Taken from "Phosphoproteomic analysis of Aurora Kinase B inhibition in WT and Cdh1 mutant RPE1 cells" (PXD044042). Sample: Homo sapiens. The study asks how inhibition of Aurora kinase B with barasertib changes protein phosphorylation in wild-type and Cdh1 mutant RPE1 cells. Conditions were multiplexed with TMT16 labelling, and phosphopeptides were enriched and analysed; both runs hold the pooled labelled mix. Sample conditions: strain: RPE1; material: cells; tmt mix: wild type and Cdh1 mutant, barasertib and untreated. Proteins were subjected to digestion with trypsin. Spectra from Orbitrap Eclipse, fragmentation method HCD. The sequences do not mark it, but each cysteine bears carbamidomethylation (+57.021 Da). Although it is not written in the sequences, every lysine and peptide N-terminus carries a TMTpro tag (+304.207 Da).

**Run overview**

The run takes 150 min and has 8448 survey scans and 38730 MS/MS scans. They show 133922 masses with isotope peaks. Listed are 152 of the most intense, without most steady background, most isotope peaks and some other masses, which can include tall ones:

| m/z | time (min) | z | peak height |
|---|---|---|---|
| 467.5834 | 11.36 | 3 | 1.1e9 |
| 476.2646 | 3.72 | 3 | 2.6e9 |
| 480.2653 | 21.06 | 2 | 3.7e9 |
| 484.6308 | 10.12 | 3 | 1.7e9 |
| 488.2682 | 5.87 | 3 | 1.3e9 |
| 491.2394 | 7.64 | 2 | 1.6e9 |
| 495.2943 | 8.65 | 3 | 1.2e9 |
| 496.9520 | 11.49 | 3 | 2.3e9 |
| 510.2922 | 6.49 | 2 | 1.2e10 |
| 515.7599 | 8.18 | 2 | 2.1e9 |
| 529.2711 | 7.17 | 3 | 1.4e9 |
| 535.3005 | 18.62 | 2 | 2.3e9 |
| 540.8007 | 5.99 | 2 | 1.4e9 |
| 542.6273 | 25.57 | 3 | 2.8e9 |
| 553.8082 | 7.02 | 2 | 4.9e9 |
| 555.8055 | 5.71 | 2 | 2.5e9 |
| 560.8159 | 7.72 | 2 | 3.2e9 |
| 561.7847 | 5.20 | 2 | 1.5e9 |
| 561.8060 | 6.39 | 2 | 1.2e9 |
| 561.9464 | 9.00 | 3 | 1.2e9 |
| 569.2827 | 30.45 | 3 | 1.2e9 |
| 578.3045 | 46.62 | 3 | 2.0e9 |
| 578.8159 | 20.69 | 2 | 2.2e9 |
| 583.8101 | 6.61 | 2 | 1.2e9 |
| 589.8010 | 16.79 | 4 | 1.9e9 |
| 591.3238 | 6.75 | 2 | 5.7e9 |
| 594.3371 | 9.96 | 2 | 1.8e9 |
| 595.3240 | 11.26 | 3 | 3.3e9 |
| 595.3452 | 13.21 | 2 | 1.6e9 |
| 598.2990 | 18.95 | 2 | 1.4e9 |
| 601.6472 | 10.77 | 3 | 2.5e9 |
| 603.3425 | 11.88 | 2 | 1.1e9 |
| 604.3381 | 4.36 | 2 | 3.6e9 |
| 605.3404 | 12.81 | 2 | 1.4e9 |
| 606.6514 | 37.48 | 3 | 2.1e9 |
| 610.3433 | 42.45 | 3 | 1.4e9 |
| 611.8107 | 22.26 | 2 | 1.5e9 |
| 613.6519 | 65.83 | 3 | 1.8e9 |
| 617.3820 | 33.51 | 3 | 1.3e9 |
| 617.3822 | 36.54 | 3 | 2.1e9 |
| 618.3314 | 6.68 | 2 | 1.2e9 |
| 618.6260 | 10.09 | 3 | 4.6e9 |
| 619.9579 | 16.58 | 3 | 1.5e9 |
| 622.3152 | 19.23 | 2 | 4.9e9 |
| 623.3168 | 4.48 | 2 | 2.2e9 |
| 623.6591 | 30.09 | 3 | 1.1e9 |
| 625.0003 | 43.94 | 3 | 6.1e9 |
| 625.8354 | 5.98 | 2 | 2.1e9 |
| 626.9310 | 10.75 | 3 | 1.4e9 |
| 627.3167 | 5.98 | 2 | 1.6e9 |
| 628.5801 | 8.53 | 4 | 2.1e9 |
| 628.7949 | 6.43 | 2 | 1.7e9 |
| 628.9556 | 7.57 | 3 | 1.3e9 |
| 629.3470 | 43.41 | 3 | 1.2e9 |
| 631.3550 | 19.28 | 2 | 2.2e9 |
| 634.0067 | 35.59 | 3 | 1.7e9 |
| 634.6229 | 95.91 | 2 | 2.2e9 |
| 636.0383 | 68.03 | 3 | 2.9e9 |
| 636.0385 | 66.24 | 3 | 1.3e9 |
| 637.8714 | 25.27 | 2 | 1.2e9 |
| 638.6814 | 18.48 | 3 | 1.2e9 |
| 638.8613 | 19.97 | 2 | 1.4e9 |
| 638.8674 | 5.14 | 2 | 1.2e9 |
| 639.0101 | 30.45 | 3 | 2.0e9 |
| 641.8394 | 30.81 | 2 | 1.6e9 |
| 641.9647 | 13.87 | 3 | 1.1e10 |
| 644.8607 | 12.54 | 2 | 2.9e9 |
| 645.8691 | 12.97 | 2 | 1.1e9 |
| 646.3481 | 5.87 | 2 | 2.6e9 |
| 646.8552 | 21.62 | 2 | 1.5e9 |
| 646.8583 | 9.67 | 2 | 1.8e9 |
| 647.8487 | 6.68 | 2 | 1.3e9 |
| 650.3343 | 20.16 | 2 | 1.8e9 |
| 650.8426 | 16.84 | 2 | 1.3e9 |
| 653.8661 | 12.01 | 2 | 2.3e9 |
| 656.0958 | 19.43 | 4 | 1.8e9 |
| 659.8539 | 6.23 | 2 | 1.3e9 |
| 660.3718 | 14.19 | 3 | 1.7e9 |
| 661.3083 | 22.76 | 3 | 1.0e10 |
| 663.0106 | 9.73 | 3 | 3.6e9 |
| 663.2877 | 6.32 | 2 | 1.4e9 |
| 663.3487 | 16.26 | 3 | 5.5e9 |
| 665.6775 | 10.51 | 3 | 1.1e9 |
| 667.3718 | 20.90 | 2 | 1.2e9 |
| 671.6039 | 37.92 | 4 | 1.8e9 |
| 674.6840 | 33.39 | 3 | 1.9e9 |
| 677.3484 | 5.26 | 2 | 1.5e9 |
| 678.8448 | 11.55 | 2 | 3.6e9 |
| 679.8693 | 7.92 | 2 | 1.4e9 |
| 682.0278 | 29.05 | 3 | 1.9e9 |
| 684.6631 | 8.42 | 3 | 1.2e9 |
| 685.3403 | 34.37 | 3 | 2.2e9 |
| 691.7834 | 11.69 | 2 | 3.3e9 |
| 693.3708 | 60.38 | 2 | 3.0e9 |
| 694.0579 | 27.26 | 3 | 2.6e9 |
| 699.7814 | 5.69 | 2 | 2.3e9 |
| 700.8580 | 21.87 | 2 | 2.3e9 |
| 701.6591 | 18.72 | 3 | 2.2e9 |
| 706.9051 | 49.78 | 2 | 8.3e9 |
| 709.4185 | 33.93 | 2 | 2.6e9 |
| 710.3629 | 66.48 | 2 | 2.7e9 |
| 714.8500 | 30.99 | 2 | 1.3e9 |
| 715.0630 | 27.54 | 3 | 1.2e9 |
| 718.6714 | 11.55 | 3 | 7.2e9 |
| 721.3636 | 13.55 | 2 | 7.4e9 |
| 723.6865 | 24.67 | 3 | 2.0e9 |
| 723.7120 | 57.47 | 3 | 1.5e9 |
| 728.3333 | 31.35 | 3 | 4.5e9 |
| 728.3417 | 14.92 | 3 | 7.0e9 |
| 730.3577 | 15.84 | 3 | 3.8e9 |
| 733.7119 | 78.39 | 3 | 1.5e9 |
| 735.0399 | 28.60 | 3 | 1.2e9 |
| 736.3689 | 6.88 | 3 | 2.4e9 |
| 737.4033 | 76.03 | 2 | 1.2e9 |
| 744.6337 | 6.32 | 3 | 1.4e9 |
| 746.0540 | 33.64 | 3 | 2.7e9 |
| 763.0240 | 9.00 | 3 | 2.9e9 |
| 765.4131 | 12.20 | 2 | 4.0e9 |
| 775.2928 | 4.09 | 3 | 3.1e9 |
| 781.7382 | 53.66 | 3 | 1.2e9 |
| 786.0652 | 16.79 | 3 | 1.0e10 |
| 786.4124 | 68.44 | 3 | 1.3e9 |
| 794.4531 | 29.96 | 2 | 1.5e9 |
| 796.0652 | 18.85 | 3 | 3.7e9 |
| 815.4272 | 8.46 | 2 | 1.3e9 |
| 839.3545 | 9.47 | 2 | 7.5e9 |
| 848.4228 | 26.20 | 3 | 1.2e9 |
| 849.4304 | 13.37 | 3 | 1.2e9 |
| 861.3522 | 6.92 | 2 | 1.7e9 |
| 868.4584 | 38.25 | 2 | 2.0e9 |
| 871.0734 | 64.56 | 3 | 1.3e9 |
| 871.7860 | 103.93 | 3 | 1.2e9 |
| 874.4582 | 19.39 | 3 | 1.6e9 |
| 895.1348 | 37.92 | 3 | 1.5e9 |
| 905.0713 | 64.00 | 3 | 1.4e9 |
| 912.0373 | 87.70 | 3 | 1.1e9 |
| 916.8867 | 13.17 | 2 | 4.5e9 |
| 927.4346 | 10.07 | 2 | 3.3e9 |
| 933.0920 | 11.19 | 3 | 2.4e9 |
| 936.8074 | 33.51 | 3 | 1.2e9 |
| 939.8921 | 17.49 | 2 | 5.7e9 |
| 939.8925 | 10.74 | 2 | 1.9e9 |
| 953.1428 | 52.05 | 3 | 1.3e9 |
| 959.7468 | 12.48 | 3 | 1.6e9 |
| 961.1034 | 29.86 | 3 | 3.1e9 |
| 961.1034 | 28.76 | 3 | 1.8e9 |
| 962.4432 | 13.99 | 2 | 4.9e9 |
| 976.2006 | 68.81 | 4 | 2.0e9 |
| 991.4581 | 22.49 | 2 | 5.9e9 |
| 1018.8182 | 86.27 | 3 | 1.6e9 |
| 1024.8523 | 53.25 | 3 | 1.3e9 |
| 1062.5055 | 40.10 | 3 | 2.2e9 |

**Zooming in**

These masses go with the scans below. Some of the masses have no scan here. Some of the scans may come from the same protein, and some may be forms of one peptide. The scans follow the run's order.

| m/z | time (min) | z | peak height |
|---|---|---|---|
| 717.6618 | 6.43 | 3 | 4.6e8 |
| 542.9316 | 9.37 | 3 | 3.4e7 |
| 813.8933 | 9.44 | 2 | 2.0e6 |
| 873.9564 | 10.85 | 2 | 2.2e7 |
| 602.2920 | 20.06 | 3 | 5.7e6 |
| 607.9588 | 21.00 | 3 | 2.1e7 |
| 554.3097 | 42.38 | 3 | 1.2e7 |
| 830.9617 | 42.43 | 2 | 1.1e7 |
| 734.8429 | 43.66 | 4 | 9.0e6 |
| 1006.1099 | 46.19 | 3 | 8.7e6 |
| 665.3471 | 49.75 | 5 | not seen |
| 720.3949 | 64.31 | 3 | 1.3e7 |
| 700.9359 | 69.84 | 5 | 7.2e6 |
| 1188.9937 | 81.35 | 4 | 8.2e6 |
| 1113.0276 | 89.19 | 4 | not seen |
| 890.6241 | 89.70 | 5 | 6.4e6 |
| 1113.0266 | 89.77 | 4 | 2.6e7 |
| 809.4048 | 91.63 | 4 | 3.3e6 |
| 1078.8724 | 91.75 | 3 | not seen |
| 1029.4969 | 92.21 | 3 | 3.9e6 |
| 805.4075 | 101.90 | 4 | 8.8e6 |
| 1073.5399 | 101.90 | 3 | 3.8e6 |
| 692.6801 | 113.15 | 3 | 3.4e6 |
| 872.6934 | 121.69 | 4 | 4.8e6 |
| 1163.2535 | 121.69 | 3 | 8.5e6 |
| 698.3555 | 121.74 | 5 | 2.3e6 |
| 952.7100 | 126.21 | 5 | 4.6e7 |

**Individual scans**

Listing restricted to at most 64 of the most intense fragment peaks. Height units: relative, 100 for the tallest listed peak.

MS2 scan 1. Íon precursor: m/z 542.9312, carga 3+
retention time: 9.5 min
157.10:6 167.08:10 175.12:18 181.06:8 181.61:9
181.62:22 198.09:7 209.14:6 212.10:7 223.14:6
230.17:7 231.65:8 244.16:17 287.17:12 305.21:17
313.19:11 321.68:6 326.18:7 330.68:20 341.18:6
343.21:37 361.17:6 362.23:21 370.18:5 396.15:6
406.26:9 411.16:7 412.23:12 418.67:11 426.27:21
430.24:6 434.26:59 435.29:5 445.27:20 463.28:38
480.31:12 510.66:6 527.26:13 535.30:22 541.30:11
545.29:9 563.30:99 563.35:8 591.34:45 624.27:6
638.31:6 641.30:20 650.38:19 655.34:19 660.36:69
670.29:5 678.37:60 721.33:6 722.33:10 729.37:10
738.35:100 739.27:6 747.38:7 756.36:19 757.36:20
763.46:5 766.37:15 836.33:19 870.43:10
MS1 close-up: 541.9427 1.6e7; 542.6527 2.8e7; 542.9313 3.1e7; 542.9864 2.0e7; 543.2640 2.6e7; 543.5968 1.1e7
Peptide call: GTQSIPNDS[+79.9663]PAR 99%
From: Coordinator of PRMT5 and differentiation stimulator (COPRS, Q9NQ92)
Ion assignments: 175.12 [y1] | 212.10 [int. PN] | 305.21 [cleaved tag] | 326.18 [y3-NH3] | 343.21 [y3] | 362.23 [b1] | 412.23 [y4-H3PO4] | 418.67 [y7++] | 435.29 [a2] | 445.27 [b2-H2O] | 463.28 [b2] | 527.26 [y5-H3PO4] | 563.35 [a3] | 591.34 [b3] | 624.27 [y11-H2O++] | 641.30 [y6-H3PO4] | 650.38 [a4] | 660.36 [b4-H2O] | 678.37 [b4] | 738.35 [y7-H3PO4] | 739.27 [y6] | 836.33 [y7]

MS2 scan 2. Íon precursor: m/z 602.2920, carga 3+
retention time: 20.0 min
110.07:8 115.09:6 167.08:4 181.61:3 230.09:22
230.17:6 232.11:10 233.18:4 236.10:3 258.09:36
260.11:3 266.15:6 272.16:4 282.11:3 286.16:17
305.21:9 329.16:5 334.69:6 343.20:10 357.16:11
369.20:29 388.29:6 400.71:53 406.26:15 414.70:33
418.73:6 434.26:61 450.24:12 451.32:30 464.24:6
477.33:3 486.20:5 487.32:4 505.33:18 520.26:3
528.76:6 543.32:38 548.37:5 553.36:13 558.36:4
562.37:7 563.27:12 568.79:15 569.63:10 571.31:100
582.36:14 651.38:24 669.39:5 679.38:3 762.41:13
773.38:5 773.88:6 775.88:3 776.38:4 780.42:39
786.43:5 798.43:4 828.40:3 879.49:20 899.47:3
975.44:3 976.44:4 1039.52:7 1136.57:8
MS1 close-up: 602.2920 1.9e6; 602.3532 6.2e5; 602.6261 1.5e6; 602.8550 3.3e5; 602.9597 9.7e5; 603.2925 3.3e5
Peptide call: EHPCVES[+79.9663]MK 99%
From: TGF-beta receptor type-2 (TGFBR2, P37173)
Ion assignments: 110.07 [imm(H)] | 230.09 [int. PC-CO] | 232.11 [int. CV-CO] | 258.09 [int. PC] | 260.11 [int. CV] | 286.16 [b2++] | 305.21 [cleaved tag] | 334.69 [b3++] | 357.16 [int. PCV] | 406.26 [a1] | 414.70 [b4++] | 434.26 [b1] | 451.32 [y1] | 464.24 [b5++] | 486.20 [int. PCVE] | 520.26 [y6-H3PO4++] | 528.76 [b6++] | 543.32 [a2] | 563.27 [b7-H3PO4++] | 568.79 [y7-H3PO4++] | 569.63 [p-H3PO4+++] | 571.31 [b2] | 582.36 [y2] | 651.38 [y3-H3PO4] | 780.42 [y4-H3PO4] | 828.40 [b4] | 879.49 [y5-H3PO4] | 1039.52 [y6-H3PO4] | 1136.57 [y7-H3PO4]

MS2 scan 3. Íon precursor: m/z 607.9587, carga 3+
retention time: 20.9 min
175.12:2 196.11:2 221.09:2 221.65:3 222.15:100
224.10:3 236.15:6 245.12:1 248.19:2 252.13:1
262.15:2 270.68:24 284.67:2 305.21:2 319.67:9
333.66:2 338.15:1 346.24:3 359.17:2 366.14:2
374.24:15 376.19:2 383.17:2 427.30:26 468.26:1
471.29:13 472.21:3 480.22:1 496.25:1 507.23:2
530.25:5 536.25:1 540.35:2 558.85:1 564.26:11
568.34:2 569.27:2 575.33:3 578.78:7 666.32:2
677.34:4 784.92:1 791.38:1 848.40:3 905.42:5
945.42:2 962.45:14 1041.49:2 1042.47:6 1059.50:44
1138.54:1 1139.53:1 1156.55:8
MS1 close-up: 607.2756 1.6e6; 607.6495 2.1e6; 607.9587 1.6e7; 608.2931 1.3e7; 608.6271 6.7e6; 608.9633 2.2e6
Peptide call: S[+79.9663]PPPPGGGNLGMNSR 99%
From: Myocyte-specific enhancer factor 2A (MEF2A, Q02078)
Ion assignments: 175.12 [y1] | 245.12 [y2-NH3] | 252.13 [int. PPG] | 262.15 [y2] | 305.21 [cleaved tag] | 359.17 [y3-NH3] | 376.19 [y3] | 383.17 [int. PGGGN] | 471.29 [b2-H3PO4] | 472.21 [b1] | 480.22 [int. PPGGGN] | 496.25 [int. PGGGNL] | 507.23 [y4] | 530.25 [y11++] | 564.26 [y5] | 568.34 [b3-H3PO4] | 569.27 [b2] | 578.78 [y12++] | 666.32 [b3] | 677.34 [y6] | 791.38 [y7] | 848.40 [y8] | 905.42 [y9] | 945.42 [y10-NH3] | 962.45 [y10] | 1041.49 [y11-H2O] | 1042.47 [y11-NH3] | 1059.50 [y11] | 1138.54 [y12-H2O] | 1139.53 [y12-NH3] | 1156.55 [y12]

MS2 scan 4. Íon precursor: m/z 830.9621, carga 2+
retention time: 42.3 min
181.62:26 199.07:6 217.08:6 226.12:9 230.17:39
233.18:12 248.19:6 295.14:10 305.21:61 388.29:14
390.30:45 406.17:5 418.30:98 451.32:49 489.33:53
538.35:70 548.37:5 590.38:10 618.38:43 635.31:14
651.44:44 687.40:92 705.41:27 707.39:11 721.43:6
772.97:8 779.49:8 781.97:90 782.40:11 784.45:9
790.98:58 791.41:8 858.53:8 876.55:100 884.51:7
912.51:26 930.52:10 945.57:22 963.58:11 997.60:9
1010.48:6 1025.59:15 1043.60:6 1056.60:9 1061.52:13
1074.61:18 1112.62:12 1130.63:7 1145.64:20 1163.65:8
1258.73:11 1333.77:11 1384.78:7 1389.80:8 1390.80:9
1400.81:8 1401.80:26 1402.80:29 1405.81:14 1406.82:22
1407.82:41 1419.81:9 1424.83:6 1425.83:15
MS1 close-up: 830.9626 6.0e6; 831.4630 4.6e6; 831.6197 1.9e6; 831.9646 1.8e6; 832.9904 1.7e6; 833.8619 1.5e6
Peptide call: LAES[+79.9663]PQLSK 99%
From: Coiled-coil domain-containing protein 102A (CCDC102A, Q96A19)
Ion assignments: 226.12 [int. PQ] | 305.21 [cleaved tag] | 390.30 [a1] | 418.30 [b1] | 451.32 [y1] | 489.33 [b2] | 538.35 [y2] | 590.38 [a3] | 618.38 [b3] | 651.44 [y3] | 687.40 [b4-H3PO4] | 779.49 [y4] | 781.97 [p-H3PO4++] | 784.45 [b5-H3PO4] | 858.53 [y5-H2O] | 876.55 [y5] | 912.51 [b6-H3PO4] | 945.57 [y6-H3PO4] | 1010.48 [b6] | 1025.59 [b7-H3PO4] | 1074.61 [y7-H3PO4] | 1112.62 [b8-H3PO4] | 1145.64 [y8-H3PO4]

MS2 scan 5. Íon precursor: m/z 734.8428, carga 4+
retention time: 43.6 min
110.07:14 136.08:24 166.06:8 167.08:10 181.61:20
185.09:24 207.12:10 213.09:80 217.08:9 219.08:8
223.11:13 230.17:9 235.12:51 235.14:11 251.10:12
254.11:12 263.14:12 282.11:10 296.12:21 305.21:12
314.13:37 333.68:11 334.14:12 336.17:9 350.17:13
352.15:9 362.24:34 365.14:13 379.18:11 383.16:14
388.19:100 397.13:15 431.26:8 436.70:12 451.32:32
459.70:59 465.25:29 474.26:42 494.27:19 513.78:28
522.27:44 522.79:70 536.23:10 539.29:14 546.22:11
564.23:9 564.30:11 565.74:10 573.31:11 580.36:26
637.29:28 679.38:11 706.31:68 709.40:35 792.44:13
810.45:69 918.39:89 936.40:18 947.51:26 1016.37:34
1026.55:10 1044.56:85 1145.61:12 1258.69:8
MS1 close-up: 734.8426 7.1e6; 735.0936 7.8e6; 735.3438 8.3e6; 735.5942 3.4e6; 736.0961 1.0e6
Peptide call: GCDS[+79.9663]PDPDTSYVLTPHTEEK 99%
From: Myocyte-specific enhancer factor 2A (MEF2A, Q02078)
Ion assignments: 110.07 [imm(H)] | 136.08 [imm(Y)] | 185.09 [int. PD-CO] | 207.12 [int. PH-CO] | 213.09 [int. PD] | 217.08 [int. DT] | 223.11 [int. SY-CO] | 235.12 [int. PH] | 235.14 [int. YV-CO] | 251.10 [int. SY] | 263.14 [int. YV] | 296.12 [int. PDT-H2O] | 305.21 [cleaved tag] | 314.13 [int. PDT] | 334.14 [int. TSY-H2O] | 336.17 [int. TPH] | 350.17 [int. SYV] | 352.15 [int. TSY] | 362.24 [b1] | 451.32 [y1] | 465.25 [y5-H2O++] | 474.26 [y5++] | 494.27 [a2] | 513.78 [y6-H2O++] | 522.27 [b2] | 522.79 [y6++] | 564.23 [int. PDTSY] | 564.30 [y7-H2O++] | 573.31 [y7++] | 580.36 [y2] | 637.29 [b3] | 679.38 [y9++] | 706.31 [b4-H3PO4] | 709.40 [y3] | 792.44 [y4-H2O] | 810.45 [y4] | 918.39 [b6-H3PO4] | 947.51 [y5] | 1016.37 [b6] | 1026.55 [y6-H2O] | 1044.56 [y6] | 1145.61 [y7] | 1258.69 [y8]

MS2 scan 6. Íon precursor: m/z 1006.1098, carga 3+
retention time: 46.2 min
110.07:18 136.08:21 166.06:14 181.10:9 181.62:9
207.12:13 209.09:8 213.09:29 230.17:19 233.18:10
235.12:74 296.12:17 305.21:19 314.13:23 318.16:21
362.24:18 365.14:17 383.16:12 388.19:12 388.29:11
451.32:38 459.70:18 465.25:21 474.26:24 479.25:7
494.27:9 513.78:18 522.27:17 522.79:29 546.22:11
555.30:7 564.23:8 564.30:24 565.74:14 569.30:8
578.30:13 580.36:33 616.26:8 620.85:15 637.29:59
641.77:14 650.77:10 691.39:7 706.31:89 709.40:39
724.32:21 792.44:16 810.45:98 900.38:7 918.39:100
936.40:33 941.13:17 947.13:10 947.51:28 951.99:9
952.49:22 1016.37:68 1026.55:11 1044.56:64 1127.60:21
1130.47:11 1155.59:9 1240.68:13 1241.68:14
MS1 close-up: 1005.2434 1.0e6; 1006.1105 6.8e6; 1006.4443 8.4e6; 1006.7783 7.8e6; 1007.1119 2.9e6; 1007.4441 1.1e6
Against scan 5, this peptide measures about 79.97 Da heavier. Shared peaks include that scan's y1, y2, y3, y4, y5, y5++, y6 and y6++.
Peptide call: GCDS[+79.9663]PDPDTSYVLT[+79.9663]PHTEEK 99%
From: Myocyte-specific enhancer factor 2A (MEF2A, Q02078)
Ion assignments: 110.07 [imm(H)] | 136.08 [imm(Y)] | 207.12 [int. PH-CO] | 213.09 [int. PD] | 235.12 [int. PH] | 296.12 [int. PDT-H2O] | 305.21 [cleaved tag] | 314.13 [int. PDT] | 362.24 [b1] | 451.32 [y1] | 465.25 [y5-H2O++] | 474.26 [y5++] | 494.27 [a2] | 513.78 [y6-H2O++] | 522.27 [b2] | 522.79 [y6++] | 564.23 [int. PDTSY] | 564.30 [y7-H3PO4++] | 580.36 [y2] | 620.85 [y8-H3PO4++] | 637.29 [b3] | 691.39 [y3-H2O] | 706.31 [b4-H3PO4] | 709.40 [y3] | 792.44 [y4-H2O] | 810.45 [y4] | 918.39 [b6-H3PO4] | 947.51 [y5] | 951.99 [y14-H3PO4++] | 1016.37 [b6] | 1026.55 [y6-H2O] | 1044.56 [y6] | 1127.60 [y7-H3PO4] | 1130.47 [b8-H3PO4] | 1240.68 [y8-H3PO4] | 1241.68 [y8-H3PO4 isotope]

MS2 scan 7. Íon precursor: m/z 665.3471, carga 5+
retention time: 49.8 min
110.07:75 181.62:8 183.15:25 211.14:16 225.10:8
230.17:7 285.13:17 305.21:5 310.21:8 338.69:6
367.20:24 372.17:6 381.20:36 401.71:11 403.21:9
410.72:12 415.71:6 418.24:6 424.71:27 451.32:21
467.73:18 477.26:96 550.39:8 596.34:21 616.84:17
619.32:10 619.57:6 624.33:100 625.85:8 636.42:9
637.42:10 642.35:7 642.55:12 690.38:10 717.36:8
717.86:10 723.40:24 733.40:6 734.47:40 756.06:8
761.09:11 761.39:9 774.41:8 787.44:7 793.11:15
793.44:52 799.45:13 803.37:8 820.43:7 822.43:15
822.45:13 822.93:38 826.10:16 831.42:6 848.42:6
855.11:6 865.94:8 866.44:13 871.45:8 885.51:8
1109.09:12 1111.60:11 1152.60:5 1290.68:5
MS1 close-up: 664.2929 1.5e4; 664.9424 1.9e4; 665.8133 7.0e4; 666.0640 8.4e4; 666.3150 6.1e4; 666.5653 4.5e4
Peptide call: GDFHSPIVLGRPPNTEDRES[+79.9663]PSVK 70%; alternatively GDFHSPIVLGRPPNT[+79.9663]EDRESPSVK 15%
Positional isomers that this scan does not fully resolve.
From: Myocyte-specific enhancer factor 2A (MEF2A, Q02078)
Ion assignments, assuming the first: 110.07 [imm(H)] | 183.15 [int. PI-CO] | 211.14 [int. PI] | 225.10 [int. HS] | 285.13 [int. FH] | 305.21 [cleaved tag] | 310.21 [y3-H2O++] | 372.17 [int. FHS] | 381.20 [b4++] | 415.71 [b5-H2O++] | 424.71 [b5++] | 451.32 [y1] | 477.26 [b2] | 550.39 [y2] | 596.34 [a3] | 624.33 [b3] | 636.42 [int. PIVLGR] | 637.42 [y3] | 733.40 [a4] | 734.47 [y4] | 761.39 [b4] | 774.41 [y11-H3PO4++] | 820.43 [a5] | 822.93 [y12-H3PO4++] | 848.42 [b5] | 871.45 [y13-H3PO4++]

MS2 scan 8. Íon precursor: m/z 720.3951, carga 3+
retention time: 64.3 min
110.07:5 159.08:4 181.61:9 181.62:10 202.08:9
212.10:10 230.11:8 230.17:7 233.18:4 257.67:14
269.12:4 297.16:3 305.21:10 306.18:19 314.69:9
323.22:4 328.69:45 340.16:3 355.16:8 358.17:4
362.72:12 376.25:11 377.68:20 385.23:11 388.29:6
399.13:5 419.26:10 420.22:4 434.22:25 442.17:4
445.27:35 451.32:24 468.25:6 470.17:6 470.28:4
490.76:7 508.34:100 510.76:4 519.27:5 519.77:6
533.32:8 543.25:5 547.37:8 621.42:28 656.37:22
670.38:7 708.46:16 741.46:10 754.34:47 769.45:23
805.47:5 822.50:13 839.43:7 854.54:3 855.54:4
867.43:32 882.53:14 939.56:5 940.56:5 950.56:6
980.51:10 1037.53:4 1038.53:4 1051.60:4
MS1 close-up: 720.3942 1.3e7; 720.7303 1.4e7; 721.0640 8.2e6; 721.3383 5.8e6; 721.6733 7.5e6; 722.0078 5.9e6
Peptide call: AS[+79.9663]PNLIGATGANSLGK 99%
From: Myocyte-specific enhancer factor 2A (MEF2A, Q02078)
Ion assignments: 159.08 [int. TG] | 202.08 [int. NS] | 212.10 [int. PN] | 230.11 [int. GAT] | 305.21 [cleaved tag] | 376.25 [b1] | 445.27 [b2-H3PO4] | 451.32 [y1] | 508.34 [y2] | 543.25 [b2] | 621.42 [y3] | 656.37 [b4-H3PO4] | 708.46 [y4] | 754.34 [b4] | 769.45 [b5-H3PO4] | 805.47 [y5-NH3] | 822.50 [y5] | 839.43 [a5] | 867.43 [b5] | 882.53 [b6-H3PO4] | 939.56 [b7-H3PO4] | 940.56 [b7-H3PO4 isotope] | 950.56 [y7] | 980.51 [b6] | 1037.53 [b7] | 1038.53 [b7 isotope] | 1051.60 [y8]

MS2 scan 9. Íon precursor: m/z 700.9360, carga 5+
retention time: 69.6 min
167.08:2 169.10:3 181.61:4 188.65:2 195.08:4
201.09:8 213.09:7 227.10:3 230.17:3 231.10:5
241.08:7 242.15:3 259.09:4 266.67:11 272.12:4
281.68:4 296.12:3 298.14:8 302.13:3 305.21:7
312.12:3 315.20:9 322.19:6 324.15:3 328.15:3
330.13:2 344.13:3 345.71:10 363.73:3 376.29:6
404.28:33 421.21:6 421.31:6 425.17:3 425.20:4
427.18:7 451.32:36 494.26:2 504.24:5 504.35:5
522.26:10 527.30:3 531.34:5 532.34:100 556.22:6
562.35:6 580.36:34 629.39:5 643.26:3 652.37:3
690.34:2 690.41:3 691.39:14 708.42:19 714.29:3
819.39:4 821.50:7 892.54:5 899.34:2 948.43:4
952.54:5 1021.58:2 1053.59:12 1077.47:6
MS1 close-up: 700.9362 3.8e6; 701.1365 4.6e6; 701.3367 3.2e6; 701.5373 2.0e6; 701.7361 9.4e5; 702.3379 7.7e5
Peptide call: VQPPPETPAEEEMETET[+79.9663]EAEALQEK 45%; alternatively VQPPPETPAEEEMET[+79.9663]ETEAEALQEK 45%
Positional isomers that this scan does not fully resolve.
From: Proline-, glutamic acid- and leucine-rich protein 1 (PELP1, Q8IZL8)
Ion assignments, assuming the first: 169.10 [int. PA] | 201.09 [int. AE] | 213.09 [int. ET-H2O] | 227.10 [int. PE] | 231.10 [int. ET] | 241.08 [int. EE-H2O] | 242.15 [int. LQ] | 259.09 [int. EE] | 272.12 [int. AEA] | 281.68 [y2-H2O++] | 298.14 [int. PAE] | 305.21 [cleaved tag] | 312.12 [int. AEE-H2O] | 324.15 [int. PPE] | 328.15 [int. PET] | 330.13 [int. AEE] | 345.71 [y3-H2O++] | 376.29 [a1] | 404.28 [b1] | 421.21 [int. PPPE] | 425.20 [int. PPET] | 427.18 [int. PAEE] | 451.32 [y1] | 504.35 [a2] | 522.26 [int. PPPET] | 532.34 [b2] | 556.22 [int. PAEEE] | 562.35 [y2-H2O] | 580.36 [y2] | 629.39 [b3] | 690.41 [y3-H2O] | 691.39 [y3-NH3] | 708.42 [y3] | 821.50 [y4] | 892.54 [y5] | 952.54 [b6] | 1021.58 [y6] | 1053.59 [b7]

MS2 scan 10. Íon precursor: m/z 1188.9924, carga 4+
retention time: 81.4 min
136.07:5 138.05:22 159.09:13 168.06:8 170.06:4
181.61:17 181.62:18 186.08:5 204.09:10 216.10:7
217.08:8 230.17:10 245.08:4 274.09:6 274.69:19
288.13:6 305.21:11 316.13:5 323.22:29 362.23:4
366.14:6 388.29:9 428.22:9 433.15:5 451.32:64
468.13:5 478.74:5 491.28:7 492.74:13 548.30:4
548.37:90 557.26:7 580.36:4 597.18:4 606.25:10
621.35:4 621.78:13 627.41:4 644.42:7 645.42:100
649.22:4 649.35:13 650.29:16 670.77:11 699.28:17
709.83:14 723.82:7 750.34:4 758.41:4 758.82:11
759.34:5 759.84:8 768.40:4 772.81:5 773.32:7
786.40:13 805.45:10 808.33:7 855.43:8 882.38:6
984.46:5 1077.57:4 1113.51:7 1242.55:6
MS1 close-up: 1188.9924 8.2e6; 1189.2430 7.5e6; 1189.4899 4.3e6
Peptide call: GEGTHS[+79.9663]EEEGFAMDEEDSDGELNTWELS[+79.9663]EGTNCPPK as its M+1 isotope 75%; alternatively GEGTHS[+79.9663]EEEGFAMDEEDS[+79.9663]DGELNTWELSEGTNCPPK as its M+1 isotope 10%; alternatively GEGTHS[+79.9663]EEEGFAMDEEDSDGELNT[+79.9663]WELSEGTNCPPK as its M+1 isotope 5%
Positional isomers that this scan does not fully resolve.
From: Coordinator of PRMT5 and differentiation stimulator (COPRS, Q9NQ92)
Ion assignments, assuming the first: 159.09 [imm(W)] | 216.10 [int. NT] | 217.08 [int. DE-CO] | 245.08 [int. DE] | 274.69 [y2++] | 288.13 [int. TW] | 305.21 [cleaved tag] | 316.13 [int. WE] | 323.22 [y3++] | 362.23 [b1] | 428.22 [b6-H3PO4++] | 433.15 [int. GTNC] | 451.32 [y1] | 491.28 [b2] | 492.74 [b7-H3PO4++] | 548.30 [b3] | 548.37 [y2] | 557.26 [b8-H3PO4++] | 606.25 [b8++] | 621.35 [a4] | 621.78 [b9-H3PO4++] | 627.41 [y3-H2O] | 645.42 [y3] | 649.35 [b4] | 650.29 [b10-H3PO4++] | 670.77 [b9++] | 699.28 [b10++] | 723.82 [b11-H3PO4++] | 758.41 [a5] | 759.34 [b12-H3PO4++] | 759.84 [b12-H3PO4++ isotope] | 768.40 [b5-H2O] | 772.81 [b11++] | 773.32 [b11++ isotope] | 786.40 [b5] | 805.45 [y4] | 808.33 [b12++] | 855.43 [b6-H3PO4] | 882.38 [b14-H3PO4++] | 984.46 [b7-H3PO4] | 1077.57 [y7] | 1113.51 [b8-H3PO4] | 1242.55 [b9-H3PO4]

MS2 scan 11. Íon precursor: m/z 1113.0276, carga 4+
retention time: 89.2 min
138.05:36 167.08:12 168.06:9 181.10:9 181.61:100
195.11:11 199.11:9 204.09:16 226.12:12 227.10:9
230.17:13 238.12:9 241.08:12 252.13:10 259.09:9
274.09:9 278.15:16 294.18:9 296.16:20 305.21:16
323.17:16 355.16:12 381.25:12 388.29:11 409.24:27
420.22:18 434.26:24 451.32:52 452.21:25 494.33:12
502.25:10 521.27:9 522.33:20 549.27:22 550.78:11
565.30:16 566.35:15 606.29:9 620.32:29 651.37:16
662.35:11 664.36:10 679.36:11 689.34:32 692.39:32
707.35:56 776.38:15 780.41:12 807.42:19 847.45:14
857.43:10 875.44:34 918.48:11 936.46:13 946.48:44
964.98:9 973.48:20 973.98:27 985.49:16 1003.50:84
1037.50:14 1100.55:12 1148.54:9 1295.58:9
Peptide call: EGESPAAGPPPQELVEEEPSAPPTLLEEETEDGS[+79.9663]DK 90%
From: Proline-, glutamic acid- and leucine-rich protein 1 (PELP1, Q8IZL8)
Ion assignments: 181.10 [int. PT-H2O] | 195.11 [int. PP] | 199.11 [int. PT] | 226.12 [int. PQ] | 227.10 [int. EP] | 241.08 [int. EE-H2O] | 252.13 [int. GPP] | 259.09 [int. EE] | 278.15 [int. PPT-H2O] | 296.16 [int. PPT] | 305.21 [cleaved tag] | 323.17 [int. PPQ] | 355.16 [int. PQE] | 409.24 [int. PPTL] | 420.22 [int. PPPQ] | 434.26 [b1] | 451.32 [y1] | 452.21 [int. PPQE] | 522.33 [int. PPTLL] | 549.27 [int. PPPQE] | 565.30 [int. PPQEL] | 566.35 [y2] | 620.32 [b3] | 651.37 [int. PPTLLE] | 662.35 [int. PPPQEL] | 664.36 [int. PPQELV] | 679.36 [a4] | 689.34 [b4-H2O] | 692.39 [y4-H3PO4] | 707.35 [b4] | 807.42 [y5-H3PO4] | 847.45 [a6] | 857.43 [b6-H2O] | 875.44 [b6] | 918.48 [a7] | 936.46 [y6-H3PO4] | 946.48 [b7] | 973.48 [y15-H3PO4++] | 973.98 [y15-H3PO4++ isotope] | 985.49 [b8-H2O] | 1003.50 [b8] | 1037.50 [y7-H3PO4] | 1100.55 [b9] | 1295.58 [y9-H3PO4]

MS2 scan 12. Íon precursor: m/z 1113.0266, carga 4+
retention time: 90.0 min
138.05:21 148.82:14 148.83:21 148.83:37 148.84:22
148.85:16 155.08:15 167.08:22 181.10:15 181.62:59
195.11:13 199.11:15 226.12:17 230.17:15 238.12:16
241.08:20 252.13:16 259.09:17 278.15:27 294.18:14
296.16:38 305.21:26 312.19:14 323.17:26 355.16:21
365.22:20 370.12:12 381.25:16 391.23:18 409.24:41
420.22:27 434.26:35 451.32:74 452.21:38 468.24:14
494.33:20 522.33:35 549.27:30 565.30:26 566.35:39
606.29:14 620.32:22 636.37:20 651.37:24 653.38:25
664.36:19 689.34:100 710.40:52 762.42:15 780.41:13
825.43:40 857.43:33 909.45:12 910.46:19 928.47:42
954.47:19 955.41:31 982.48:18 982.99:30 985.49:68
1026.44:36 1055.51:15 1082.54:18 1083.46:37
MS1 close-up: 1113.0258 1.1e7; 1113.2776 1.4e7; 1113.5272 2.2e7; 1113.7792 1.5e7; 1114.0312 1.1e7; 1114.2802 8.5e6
Same precursor as scan 11. A modification may sit on another residue here, which would move the fragments between the two sites. Shared peaks include that scan's b1, b3, y1 and y2.
Peptide call: EGES[+79.9663]PAAGPPPQELVEEEPSAPPTLLEEETEDGSDK 90%
From: Proline-, glutamic acid- and leucine-rich protein 1 (PELP1, Q8IZL8)
Ion assignments: 155.08 [int. GP] | 181.10 [int. PT-H2O] | 195.11 [int. PP] | 199.11 [int. PT] | 226.12 [int. PQ] | 241.08 [int. EE-H2O] | 252.13 [int. GPP] | 259.09 [int. EE] | 278.15 [int. PPT-H2O] | 294.18 [int. PTL-H2O] | 296.16 [int. PPT] | 305.21 [cleaved tag] | 312.19 [int. PTL] | 323.17 [int. PPQ] | 355.16 [int. PQE] | 409.24 [int. PPTL] | 420.22 [int. PPPQ] | 434.26 [b1] | 451.32 [y1] | 452.21 [int. PPQE] | 468.24 [int. PQEL] | 522.33 [int. PPTLL] | 549.27 [int. PPPQE] | 565.30 [int. PPQEL] | 566.35 [y2] | 620.32 [b3] | 651.37 [int. PPTLLE] | 653.38 [y3] | 664.36 [int. PPQELV] | 689.34 [b4-H3PO4] | 710.40 [y4] | 825.43 [y5] | 857.43 [b6-H3PO4] | 928.47 [b7-H3PO4] | 954.47 [y6] | 955.41 [b6] | 982.48 [y15++] | 982.99 [y15++ isotope] | 985.49 [b8-H3PO4] | 1026.44 [b7] | 1055.51 [y7] | 1082.54 [b9-H3PO4] | 1083.46 [b8]

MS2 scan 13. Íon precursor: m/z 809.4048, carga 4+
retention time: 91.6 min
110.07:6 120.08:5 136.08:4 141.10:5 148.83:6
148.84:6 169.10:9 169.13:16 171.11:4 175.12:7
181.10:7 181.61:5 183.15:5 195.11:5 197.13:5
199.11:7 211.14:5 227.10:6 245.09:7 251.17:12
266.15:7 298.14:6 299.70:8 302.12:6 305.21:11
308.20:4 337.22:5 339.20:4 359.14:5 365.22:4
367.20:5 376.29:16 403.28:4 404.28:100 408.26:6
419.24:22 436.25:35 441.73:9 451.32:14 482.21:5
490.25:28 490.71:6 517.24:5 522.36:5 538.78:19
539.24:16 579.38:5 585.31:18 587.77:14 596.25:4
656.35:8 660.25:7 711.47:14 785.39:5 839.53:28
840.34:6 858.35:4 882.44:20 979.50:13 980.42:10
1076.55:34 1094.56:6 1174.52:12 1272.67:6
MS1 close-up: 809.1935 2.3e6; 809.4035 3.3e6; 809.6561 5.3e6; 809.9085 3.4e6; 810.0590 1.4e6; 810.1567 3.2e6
Peptide call: VPPLQPM[+15.9949]GPTCPTPAPVPPPEAPS[+79.9663]PFR 90%
From: Proline-, glutamic acid- and leucine-rich protein 1 (PELP1, Q8IZL8)
Ion assignments: 120.08 [imm(F)] | 141.10 [int. PA-CO] | 169.10 [int. PA] | 169.13 [int. PV-CO] | 171.11 [int. PT-CO] | 175.12 [y1] | 181.10 [int. PT-H2O] | 183.15 [int. PL-CO] | 195.11 [int. PP] | 197.13 [int. PV] | 199.11 [int. PT] | 211.14 [int. PL] | 227.10 [int. PE] | 245.09 [int. PM[+15.9949]] | 266.15 [int. PAP] | 298.14 [int. PEA] | 302.12 [int. PM[+15.9949]G] | 305.21 [cleaved tag] | 308.20 [int. PPL] | 339.20 [int. PLQ] | 359.14 [int. PTC] | 365.22 [int. PAPV] | 367.20 [int. PTPA] | 376.29 [a1] | 404.28 [b1] | 419.24 [y3] | 436.25 [int. PPLQ] | 441.73 [y8-H3PO4++] | 482.21 [y8-NH3++] | 490.25 [y9-H3PO4++] | 490.71 [y8++] | 538.78 [y10-H3PO4++] | 539.24 [y9++] | 585.31 [y5-H3PO4] | 587.77 [y10++] | 656.35 [y6-H3PO4] | 660.25 [int. PM[+15.9949]GPTC] | 711.47 [b4] | 785.39 [y7-H3PO4] | 839.53 [b5] | 882.44 [y8-H3PO4] | 979.50 [y9-H3PO4] | 980.42 [y8] | 1076.55 [y10-H3PO4] | 1174.52 [y10] | 1272.67 [y12-H3PO4]

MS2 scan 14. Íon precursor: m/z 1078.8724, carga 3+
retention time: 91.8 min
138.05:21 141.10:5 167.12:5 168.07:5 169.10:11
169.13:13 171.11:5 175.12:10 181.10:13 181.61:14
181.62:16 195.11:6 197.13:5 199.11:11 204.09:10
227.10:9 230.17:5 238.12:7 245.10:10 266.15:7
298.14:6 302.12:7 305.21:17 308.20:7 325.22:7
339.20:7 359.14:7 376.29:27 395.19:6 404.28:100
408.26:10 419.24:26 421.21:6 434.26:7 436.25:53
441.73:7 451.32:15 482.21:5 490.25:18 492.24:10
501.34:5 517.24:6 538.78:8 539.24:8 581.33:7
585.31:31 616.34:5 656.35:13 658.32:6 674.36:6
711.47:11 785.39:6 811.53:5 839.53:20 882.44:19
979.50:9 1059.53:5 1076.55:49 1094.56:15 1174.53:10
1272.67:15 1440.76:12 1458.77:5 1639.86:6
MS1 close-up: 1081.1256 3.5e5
Same neutral mass as scan 13, at another charge and at about the same time. Shared peaks include that scan's b1, b4, b5, y1, y3, y9++ and y10.
Peptide call: VPPLQPM[+15.9949]GPTCPTPAPVPPPEAPS[+79.9663]PFR 99%
From: Proline-, glutamic acid- and leucine-rich protein 1 (PELP1, Q8IZL8)
Ion assignments: 141.10 [int. PA-CO] | 167.12 [int. PP-CO] | 169.10 [int. PA] | 169.13 [int. PV-CO] | 171.11 [int. PT-CO] | 175.12 [y1] | 181.10 [int. PT-H2O] | 195.11 [int. PP] | 197.13 [int. PV] | 199.11 [int. PT] | 227.10 [int. PE] | 245.10 [int. PM[+15.9949]] | 266.15 [int. PAP] | 298.14 [int. PEA] | 302.12 [int. PM[+15.9949]G] | 305.21 [cleaved tag] | 308.20 [int. PPL] | 339.20 [int. PLQ] | 359.14 [int. PTC] | 376.29 [a1] | 395.19 [int. PPEA] | 404.28 [b1] | 419.24 [y3] | 421.21 [int. PPPE] | 436.25 [int. PPLQ] | 441.73 [y8-H3PO4++] | 482.21 [y8-NH3++] | 490.25 [y9-H3PO4++] | 492.24 [int. PPPEA] | 501.34 [b2] | 538.78 [y10-H3PO4++] | 539.24 [y9++] | 585.31 [y5-H3PO4] | 656.35 [y6-H3PO4] | 711.47 [b4] | 785.39 [y7-H3PO4] | 811.53 [a5] | 839.53 [b5] | 882.44 [y8-H3PO4] | 979.50 [y9-H3PO4] | 1076.55 [y10-H3PO4] | 1174.53 [y10] | 1272.67 [y12-H3PO4] | 1440.76 [y14-H3PO4]

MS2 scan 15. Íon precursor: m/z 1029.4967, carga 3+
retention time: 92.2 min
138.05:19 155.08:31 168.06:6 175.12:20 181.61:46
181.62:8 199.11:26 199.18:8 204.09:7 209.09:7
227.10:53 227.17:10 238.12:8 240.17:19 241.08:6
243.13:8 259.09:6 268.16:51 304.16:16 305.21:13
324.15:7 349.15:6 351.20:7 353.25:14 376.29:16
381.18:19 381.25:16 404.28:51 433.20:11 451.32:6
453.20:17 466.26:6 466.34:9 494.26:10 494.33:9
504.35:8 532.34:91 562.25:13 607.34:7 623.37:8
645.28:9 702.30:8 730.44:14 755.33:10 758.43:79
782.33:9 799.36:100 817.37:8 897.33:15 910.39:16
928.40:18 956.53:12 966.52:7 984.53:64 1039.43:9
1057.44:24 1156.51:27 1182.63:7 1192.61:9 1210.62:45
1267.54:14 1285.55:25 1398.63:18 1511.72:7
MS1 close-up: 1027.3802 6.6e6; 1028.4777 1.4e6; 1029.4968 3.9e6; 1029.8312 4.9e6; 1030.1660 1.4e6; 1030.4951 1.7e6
Peptide call: VQPEPEPEPGLLLEVEEPGT[+79.9663]EEER 99%
From: Proline-, glutamic acid- and leucine-rich protein 1 (PELP1, Q8IZL8)
Ion assignments: 155.08 [int. PG] | 175.12 [y1] | 199.11 [int. PE-CO] | 199.18 [int. LL-CO] | 209.09 [int. PE-H2O] | 227.10 [int. PE] | 227.17 [int. LL] | 241.08 [int. EE-H2O] | 243.13 [int. LE] | 259.09 [int. EE] | 268.16 [int. PGL] | 304.16 [y2] | 305.21 [cleaved tag] | 324.15 [int. PEP] | 376.29 [a1] | 381.18 [int. PEPG] | 381.25 [int. PGLL] | 404.28 [b1] | 433.20 [y3] | 453.20 [int. PEPE] | 494.26 [int. PEPGL] | 494.33 [int. PGLLL] | 504.35 [a2] | 532.34 [b2] | 562.25 [y4] | 607.34 [int. PEPGLL] | 623.37 [int. PGLLLE] | 645.28 [y5-H3PO4] | 702.30 [y6-H3PO4] | 730.44 [a4] | 758.43 [b4] | 799.36 [y7-H3PO4] | 897.33 [y7] | 928.40 [y8-H3PO4] | 956.53 [a6] | 966.52 [b6-H2O] | 984.53 [b6] | 1057.44 [y9-H3PO4] | 1156.51 [y10-H3PO4] | 1182.63 [a8] | 1192.61 [b8-H2O] | 1210.62 [b8] | 1285.55 [y11-H3PO4] | 1398.63 [y12-H3PO4] | 1511.72 [y13-H3PO4]

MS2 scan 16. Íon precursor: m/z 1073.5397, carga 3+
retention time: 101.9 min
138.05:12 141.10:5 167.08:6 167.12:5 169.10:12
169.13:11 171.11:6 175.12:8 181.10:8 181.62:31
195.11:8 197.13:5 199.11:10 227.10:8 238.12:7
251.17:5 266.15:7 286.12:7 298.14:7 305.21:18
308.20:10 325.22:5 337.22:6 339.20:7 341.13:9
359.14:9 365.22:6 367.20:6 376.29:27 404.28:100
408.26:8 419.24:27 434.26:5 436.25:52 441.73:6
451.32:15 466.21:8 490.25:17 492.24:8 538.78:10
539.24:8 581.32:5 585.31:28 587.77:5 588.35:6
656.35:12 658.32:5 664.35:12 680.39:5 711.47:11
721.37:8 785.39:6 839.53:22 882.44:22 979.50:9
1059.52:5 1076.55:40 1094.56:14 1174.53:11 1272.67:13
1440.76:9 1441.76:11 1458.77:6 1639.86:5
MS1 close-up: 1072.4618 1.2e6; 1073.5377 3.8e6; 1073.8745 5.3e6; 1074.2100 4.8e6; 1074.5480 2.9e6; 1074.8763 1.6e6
Against scan 13, the neutral mass is about 15.99 Da lighter. Shared peaks include that scan's b1, b4, b5, y1, y3, y9++, y10 and y10++.
Peptide call: VPPLQPMGPTCPTPAPVPPPEAPS[+79.9663]PFR 99%
From: Proline-, glutamic acid- and leucine-rich protein 1 (PELP1, Q8IZL8)
Ion assignments: 141.10 [int. PA-CO] | 167.12 [int. PP-CO] | 169.10 [int. PA] | 169.13 [int. PV-CO] | 171.11 [int. PT-CO] | 175.12 [y1] | 181.10 [int. PT-H2O] | 195.11 [int. PP] | 197.13 [int. PV] | 199.11 [int. PT] | 227.10 [int. PE] | 266.15 [int. PAP] | 286.12 [int. PMG] | 298.14 [int. PEA] | 305.21 [cleaved tag] | 308.20 [int. PPL] | 339.20 [int. PLQ] | 341.13 [int. PTC-H2O] | 359.14 [int. PTC] | 365.22 [int. PAPV] | 367.20 [int. PTPA] | 376.29 [a1] | 404.28 [b1] | 419.24 [y3] | 436.25 [int. PPLQ] | 441.73 [y8-H3PO4++] | 490.25 [y9-H3PO4++] | 492.24 [int. PPPEA] | 538.78 [y10-H3PO4++] | 539.24 [y9++] | 585.31 [y5-H3PO4] | 587.77 [y10++] | 656.35 [y6-H3PO4] | 664.35 [int. PPLQPM] | 711.47 [b4] | 785.39 [y7-H3PO4] | 839.53 [b5] | 882.44 [y8-H3PO4] | 979.50 [y9-H3PO4] | 1076.55 [y10-H3PO4] | 1174.53 [y10] | 1272.67 [y12-H3PO4] | 1440.76 [y14-H3PO4] | 1441.76 [y14-H3PO4 isotope]

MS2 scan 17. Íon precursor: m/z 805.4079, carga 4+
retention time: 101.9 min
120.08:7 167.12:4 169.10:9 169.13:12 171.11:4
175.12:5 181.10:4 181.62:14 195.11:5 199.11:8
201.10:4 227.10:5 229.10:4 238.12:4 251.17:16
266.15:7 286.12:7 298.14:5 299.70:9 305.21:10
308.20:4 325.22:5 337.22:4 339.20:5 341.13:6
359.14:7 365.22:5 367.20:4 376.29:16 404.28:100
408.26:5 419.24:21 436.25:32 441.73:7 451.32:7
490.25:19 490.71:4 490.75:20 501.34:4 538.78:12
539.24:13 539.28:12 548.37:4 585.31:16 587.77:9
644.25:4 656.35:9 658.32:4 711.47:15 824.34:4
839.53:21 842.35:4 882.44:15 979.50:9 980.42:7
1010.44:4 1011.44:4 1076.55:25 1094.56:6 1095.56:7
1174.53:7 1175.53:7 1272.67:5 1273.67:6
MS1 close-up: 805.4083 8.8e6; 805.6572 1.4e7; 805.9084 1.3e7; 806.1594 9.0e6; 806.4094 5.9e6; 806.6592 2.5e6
Same neutral mass as scan 16, in a different charge state and at about the same time. Recurring here: that scan's b1, b4, b5, y1, y3, y9++, y10 and y10++.
Peptide call: VPPLQPMGPTCPTPAPVPPPEAPS[+79.9663]PFR 90%
From: Proline-, glutamic acid- and leucine-rich protein 1 (PELP1, Q8IZL8)
Ion assignments: 120.08 [imm(F)] | 167.12 [int. PP-CO] | 169.10 [int. PA] | 171.11 [int. PT-CO] | 175.12 [y1] | 181.10 [int. PT-H2O] | 195.11 [int. PP] | 199.11 [int. PT] | 201.10 [int. PM-CO] | 227.10 [int. PE] | 229.10 [int. PM] | 266.15 [int. PAP] | 286.12 [int. PMG] | 298.14 [int. PEA] | 305.21 [cleaved tag] | 308.20 [int. PPL] | 339.20 [int. PLQ] | 341.13 [int. PTC-H2O] | 359.14 [int. PTC] | 365.22 [int. PAPV] | 367.20 [int. PTPA] | 376.29 [a1] | 404.28 [b1] | 419.24 [y3] | 436.25 [int. PPLQ] | 441.73 [y8-H3PO4++] | 490.25 [y9-H3PO4++] | 490.71 [y8++] | 490.75 [y9-H3PO4++ isotope] | 501.34 [b2] | 538.78 [y10-H3PO4++] | 539.24 [y9++] | 539.28 [y10-H3PO4++ isotope] | 585.31 [y5-H3PO4] | 587.77 [y10++] | 644.25 [int. PMGPTC] | 656.35 [y6-H3PO4] | 711.47 [b4] | 839.53 [b5] | 882.44 [y8-H3PO4] | 979.50 [y9-H3PO4] | 980.42 [y8] | 1076.55 [y10-H3PO4] | 1174.53 [y10] | 1175.53 [y10 isotope] | 1272.67 [y12-H3PO4] | 1273.67 [y12-H3PO4 isotope]

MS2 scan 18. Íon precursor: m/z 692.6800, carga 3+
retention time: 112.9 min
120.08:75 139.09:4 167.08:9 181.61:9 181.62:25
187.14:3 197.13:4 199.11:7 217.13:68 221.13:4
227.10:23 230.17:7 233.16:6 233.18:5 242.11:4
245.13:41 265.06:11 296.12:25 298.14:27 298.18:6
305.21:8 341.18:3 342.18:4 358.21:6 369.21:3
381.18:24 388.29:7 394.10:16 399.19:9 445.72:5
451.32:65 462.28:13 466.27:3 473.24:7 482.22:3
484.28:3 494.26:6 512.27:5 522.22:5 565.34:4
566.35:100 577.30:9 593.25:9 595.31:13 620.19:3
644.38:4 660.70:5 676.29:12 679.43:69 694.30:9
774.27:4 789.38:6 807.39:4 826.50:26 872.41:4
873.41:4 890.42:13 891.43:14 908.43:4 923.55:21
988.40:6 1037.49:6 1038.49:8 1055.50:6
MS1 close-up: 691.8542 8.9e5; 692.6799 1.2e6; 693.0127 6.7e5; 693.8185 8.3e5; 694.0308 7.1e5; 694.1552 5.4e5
Peptide call: none found

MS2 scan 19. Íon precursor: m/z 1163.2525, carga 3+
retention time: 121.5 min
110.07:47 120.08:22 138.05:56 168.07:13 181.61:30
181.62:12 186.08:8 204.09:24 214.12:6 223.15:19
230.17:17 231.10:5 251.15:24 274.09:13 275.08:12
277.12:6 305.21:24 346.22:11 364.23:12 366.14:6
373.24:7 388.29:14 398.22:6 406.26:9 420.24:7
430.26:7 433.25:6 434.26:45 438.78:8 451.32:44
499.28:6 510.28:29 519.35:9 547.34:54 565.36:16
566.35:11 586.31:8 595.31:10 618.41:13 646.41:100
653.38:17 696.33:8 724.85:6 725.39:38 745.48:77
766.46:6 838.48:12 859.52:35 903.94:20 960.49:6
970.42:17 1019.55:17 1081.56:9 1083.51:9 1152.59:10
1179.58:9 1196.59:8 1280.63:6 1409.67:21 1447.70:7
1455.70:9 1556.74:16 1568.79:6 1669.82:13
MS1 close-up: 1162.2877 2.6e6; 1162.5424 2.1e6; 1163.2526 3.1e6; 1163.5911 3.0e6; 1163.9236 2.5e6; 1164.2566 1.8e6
Peptide call: ELVVNCCTEFIHLISSEANEICNK 99%
From: Protein Dr1 (DR1, Q01658)
Ion assignments: 110.07 [imm(H)] | 120.08 [imm(F)] | 214.12 [int. VN] | 223.15 [int. IH-CO] | 231.10 [int. TE] | 251.15 [int. IH] | 275.08 [int. NC] | 277.12 [int. EF] | 305.21 [cleaved tag] | 364.23 [int. IHL] | 398.22 [int. FIH] | 406.26 [a1] | 434.26 [b1] | 451.32 [y1] | 519.35 [a2] | 547.34 [b2] | 565.36 [y2] | 618.41 [a3] | 646.41 [b3] | 725.39 [y3] | 745.48 [b4] | 838.48 [y4] | 859.52 [b5] | 903.94 [b12++] | 960.49 [b13++] | 1019.55 [b6] | 1081.56 [y6] | 1152.59 [y7] | 1179.58 [b7] | 1280.63 [b8] | 1409.67 [b9] | 1455.70 [y10] | 1556.74 [b10] | 1568.79 [y11] | 1669.82 [b11]

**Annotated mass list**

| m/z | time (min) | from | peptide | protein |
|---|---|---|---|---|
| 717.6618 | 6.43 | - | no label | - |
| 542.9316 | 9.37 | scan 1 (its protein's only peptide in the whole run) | GTQSIPNDS[+79.9663]PAR | COPRS (rests on one peptide) |
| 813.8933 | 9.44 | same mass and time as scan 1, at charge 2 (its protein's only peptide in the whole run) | GTQSIPNDS[+79.9663]PAR | COPRS (rests on one peptide) |
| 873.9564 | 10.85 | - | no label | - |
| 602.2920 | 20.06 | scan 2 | EHPCVES[+79.9663]MK | TGFBR2 |
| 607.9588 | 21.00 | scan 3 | S[+79.9663]PPPPGGGNLGMNSR | MEF2A |
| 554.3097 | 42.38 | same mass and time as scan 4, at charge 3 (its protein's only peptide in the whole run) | LAES[+79.9663]PQLSK | CCDC102A (rests on one peptide) |
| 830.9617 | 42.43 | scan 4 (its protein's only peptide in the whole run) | LAES[+79.9663]PQLSK | CCDC102A (rests on one peptide) |
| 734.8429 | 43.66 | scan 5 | GCDS[+79.9663]PDPDTSYVLTPHTEEK | MEF2A |
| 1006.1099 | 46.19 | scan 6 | GCDS[+79.9663]PDPDTSYVLT[+79.9663]PHTEEK | MEF2A |
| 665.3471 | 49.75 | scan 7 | GDFHSPIVLGRPPNTEDRES[+79.9663]PSVK (site uncertain) | MEF2A |
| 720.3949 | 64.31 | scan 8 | AS[+79.9663]PNLIGATGANSLGK | MEF2A |
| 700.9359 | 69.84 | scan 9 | VQPPPETPAEEEMETET[+79.9663]EAEALQEK (site uncertain) | PELP1 |
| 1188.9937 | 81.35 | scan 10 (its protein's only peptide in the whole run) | GEGTHS[+79.9663]EEEGFAMDEEDSDGELNTWELS[+79.9663]EGTNCPPK as its M+1 isotope (site uncertain) | COPRS (rests on one peptide) |
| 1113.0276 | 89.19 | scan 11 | EGESPAAGPPPQELVEEEPSAPPTLLEEETEDGS[+79.9663]DK | PELP1 |
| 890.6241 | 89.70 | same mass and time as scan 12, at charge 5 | EGES[+79.9663]PAAGPPPQELVEEEPSAPPTLLEEETEDGSDK | PELP1 |
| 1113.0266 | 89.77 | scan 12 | EGES[+79.9663]PAAGPPPQELVEEEPSAPPTLLEEETEDGSDK | PELP1 |
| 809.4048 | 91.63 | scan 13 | VPPLQPM[+15.9949]GPTCPTPAPVPPPEAPS[+79.9663]PFR | PELP1 |
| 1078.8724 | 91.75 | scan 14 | VPPLQPM[+15.9949]GPTCPTPAPVPPPEAPS[+79.9663]PFR | PELP1 |
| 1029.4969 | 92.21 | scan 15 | VQPEPEPEPGLLLEVEEPGT[+79.9663]EEER | PELP1 |
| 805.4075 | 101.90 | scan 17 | VPPLQPMGPTCPTPAPVPPPEAPS[+79.9663]PFR | PELP1 |
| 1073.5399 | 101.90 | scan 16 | VPPLQPMGPTCPTPAPVPPPEAPS[+79.9663]PFR | PELP1 |
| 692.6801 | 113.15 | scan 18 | no label | - |
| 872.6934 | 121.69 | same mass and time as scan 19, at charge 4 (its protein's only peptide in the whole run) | ELVVNCCTEFIHLISSEANEICNK | DR1 (rests on one peptide) |
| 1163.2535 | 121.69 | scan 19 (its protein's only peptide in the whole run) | ELVVNCCTEFIHLISSEANEICNK | DR1 (rests on one peptide) |
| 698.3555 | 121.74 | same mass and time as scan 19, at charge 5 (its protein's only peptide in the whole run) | ELVVNCCTEFIHLISSEANEICNK | DR1 (rests on one peptide) |
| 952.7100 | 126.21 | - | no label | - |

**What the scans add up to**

- Scans 1 and 10: 2 peptides of Coordinator of PRMT5 and differentiation stimulator (COPRS, Q9NQ92). These scans cover residues 58-105 of its 184 residues.
- Scans 3, 5, 6, 7 and 8: 4 peptides of Myocyte-specific enhancer factor 2A (MEF2A, Q02078). These scans cover residues 95-114, 234-249, 255-269 and 475-498 of its 507 residues.
- Scans 9, 11, 12, 13, 14, 15, 16 and 17: 4 peptides of Proline-, glutamic acid- and leucine-rich protein 1 (PELP1, Q8IZL8). These scans cover residues 635-661, 995-1018 and 1040-1100 of its 1130 residues.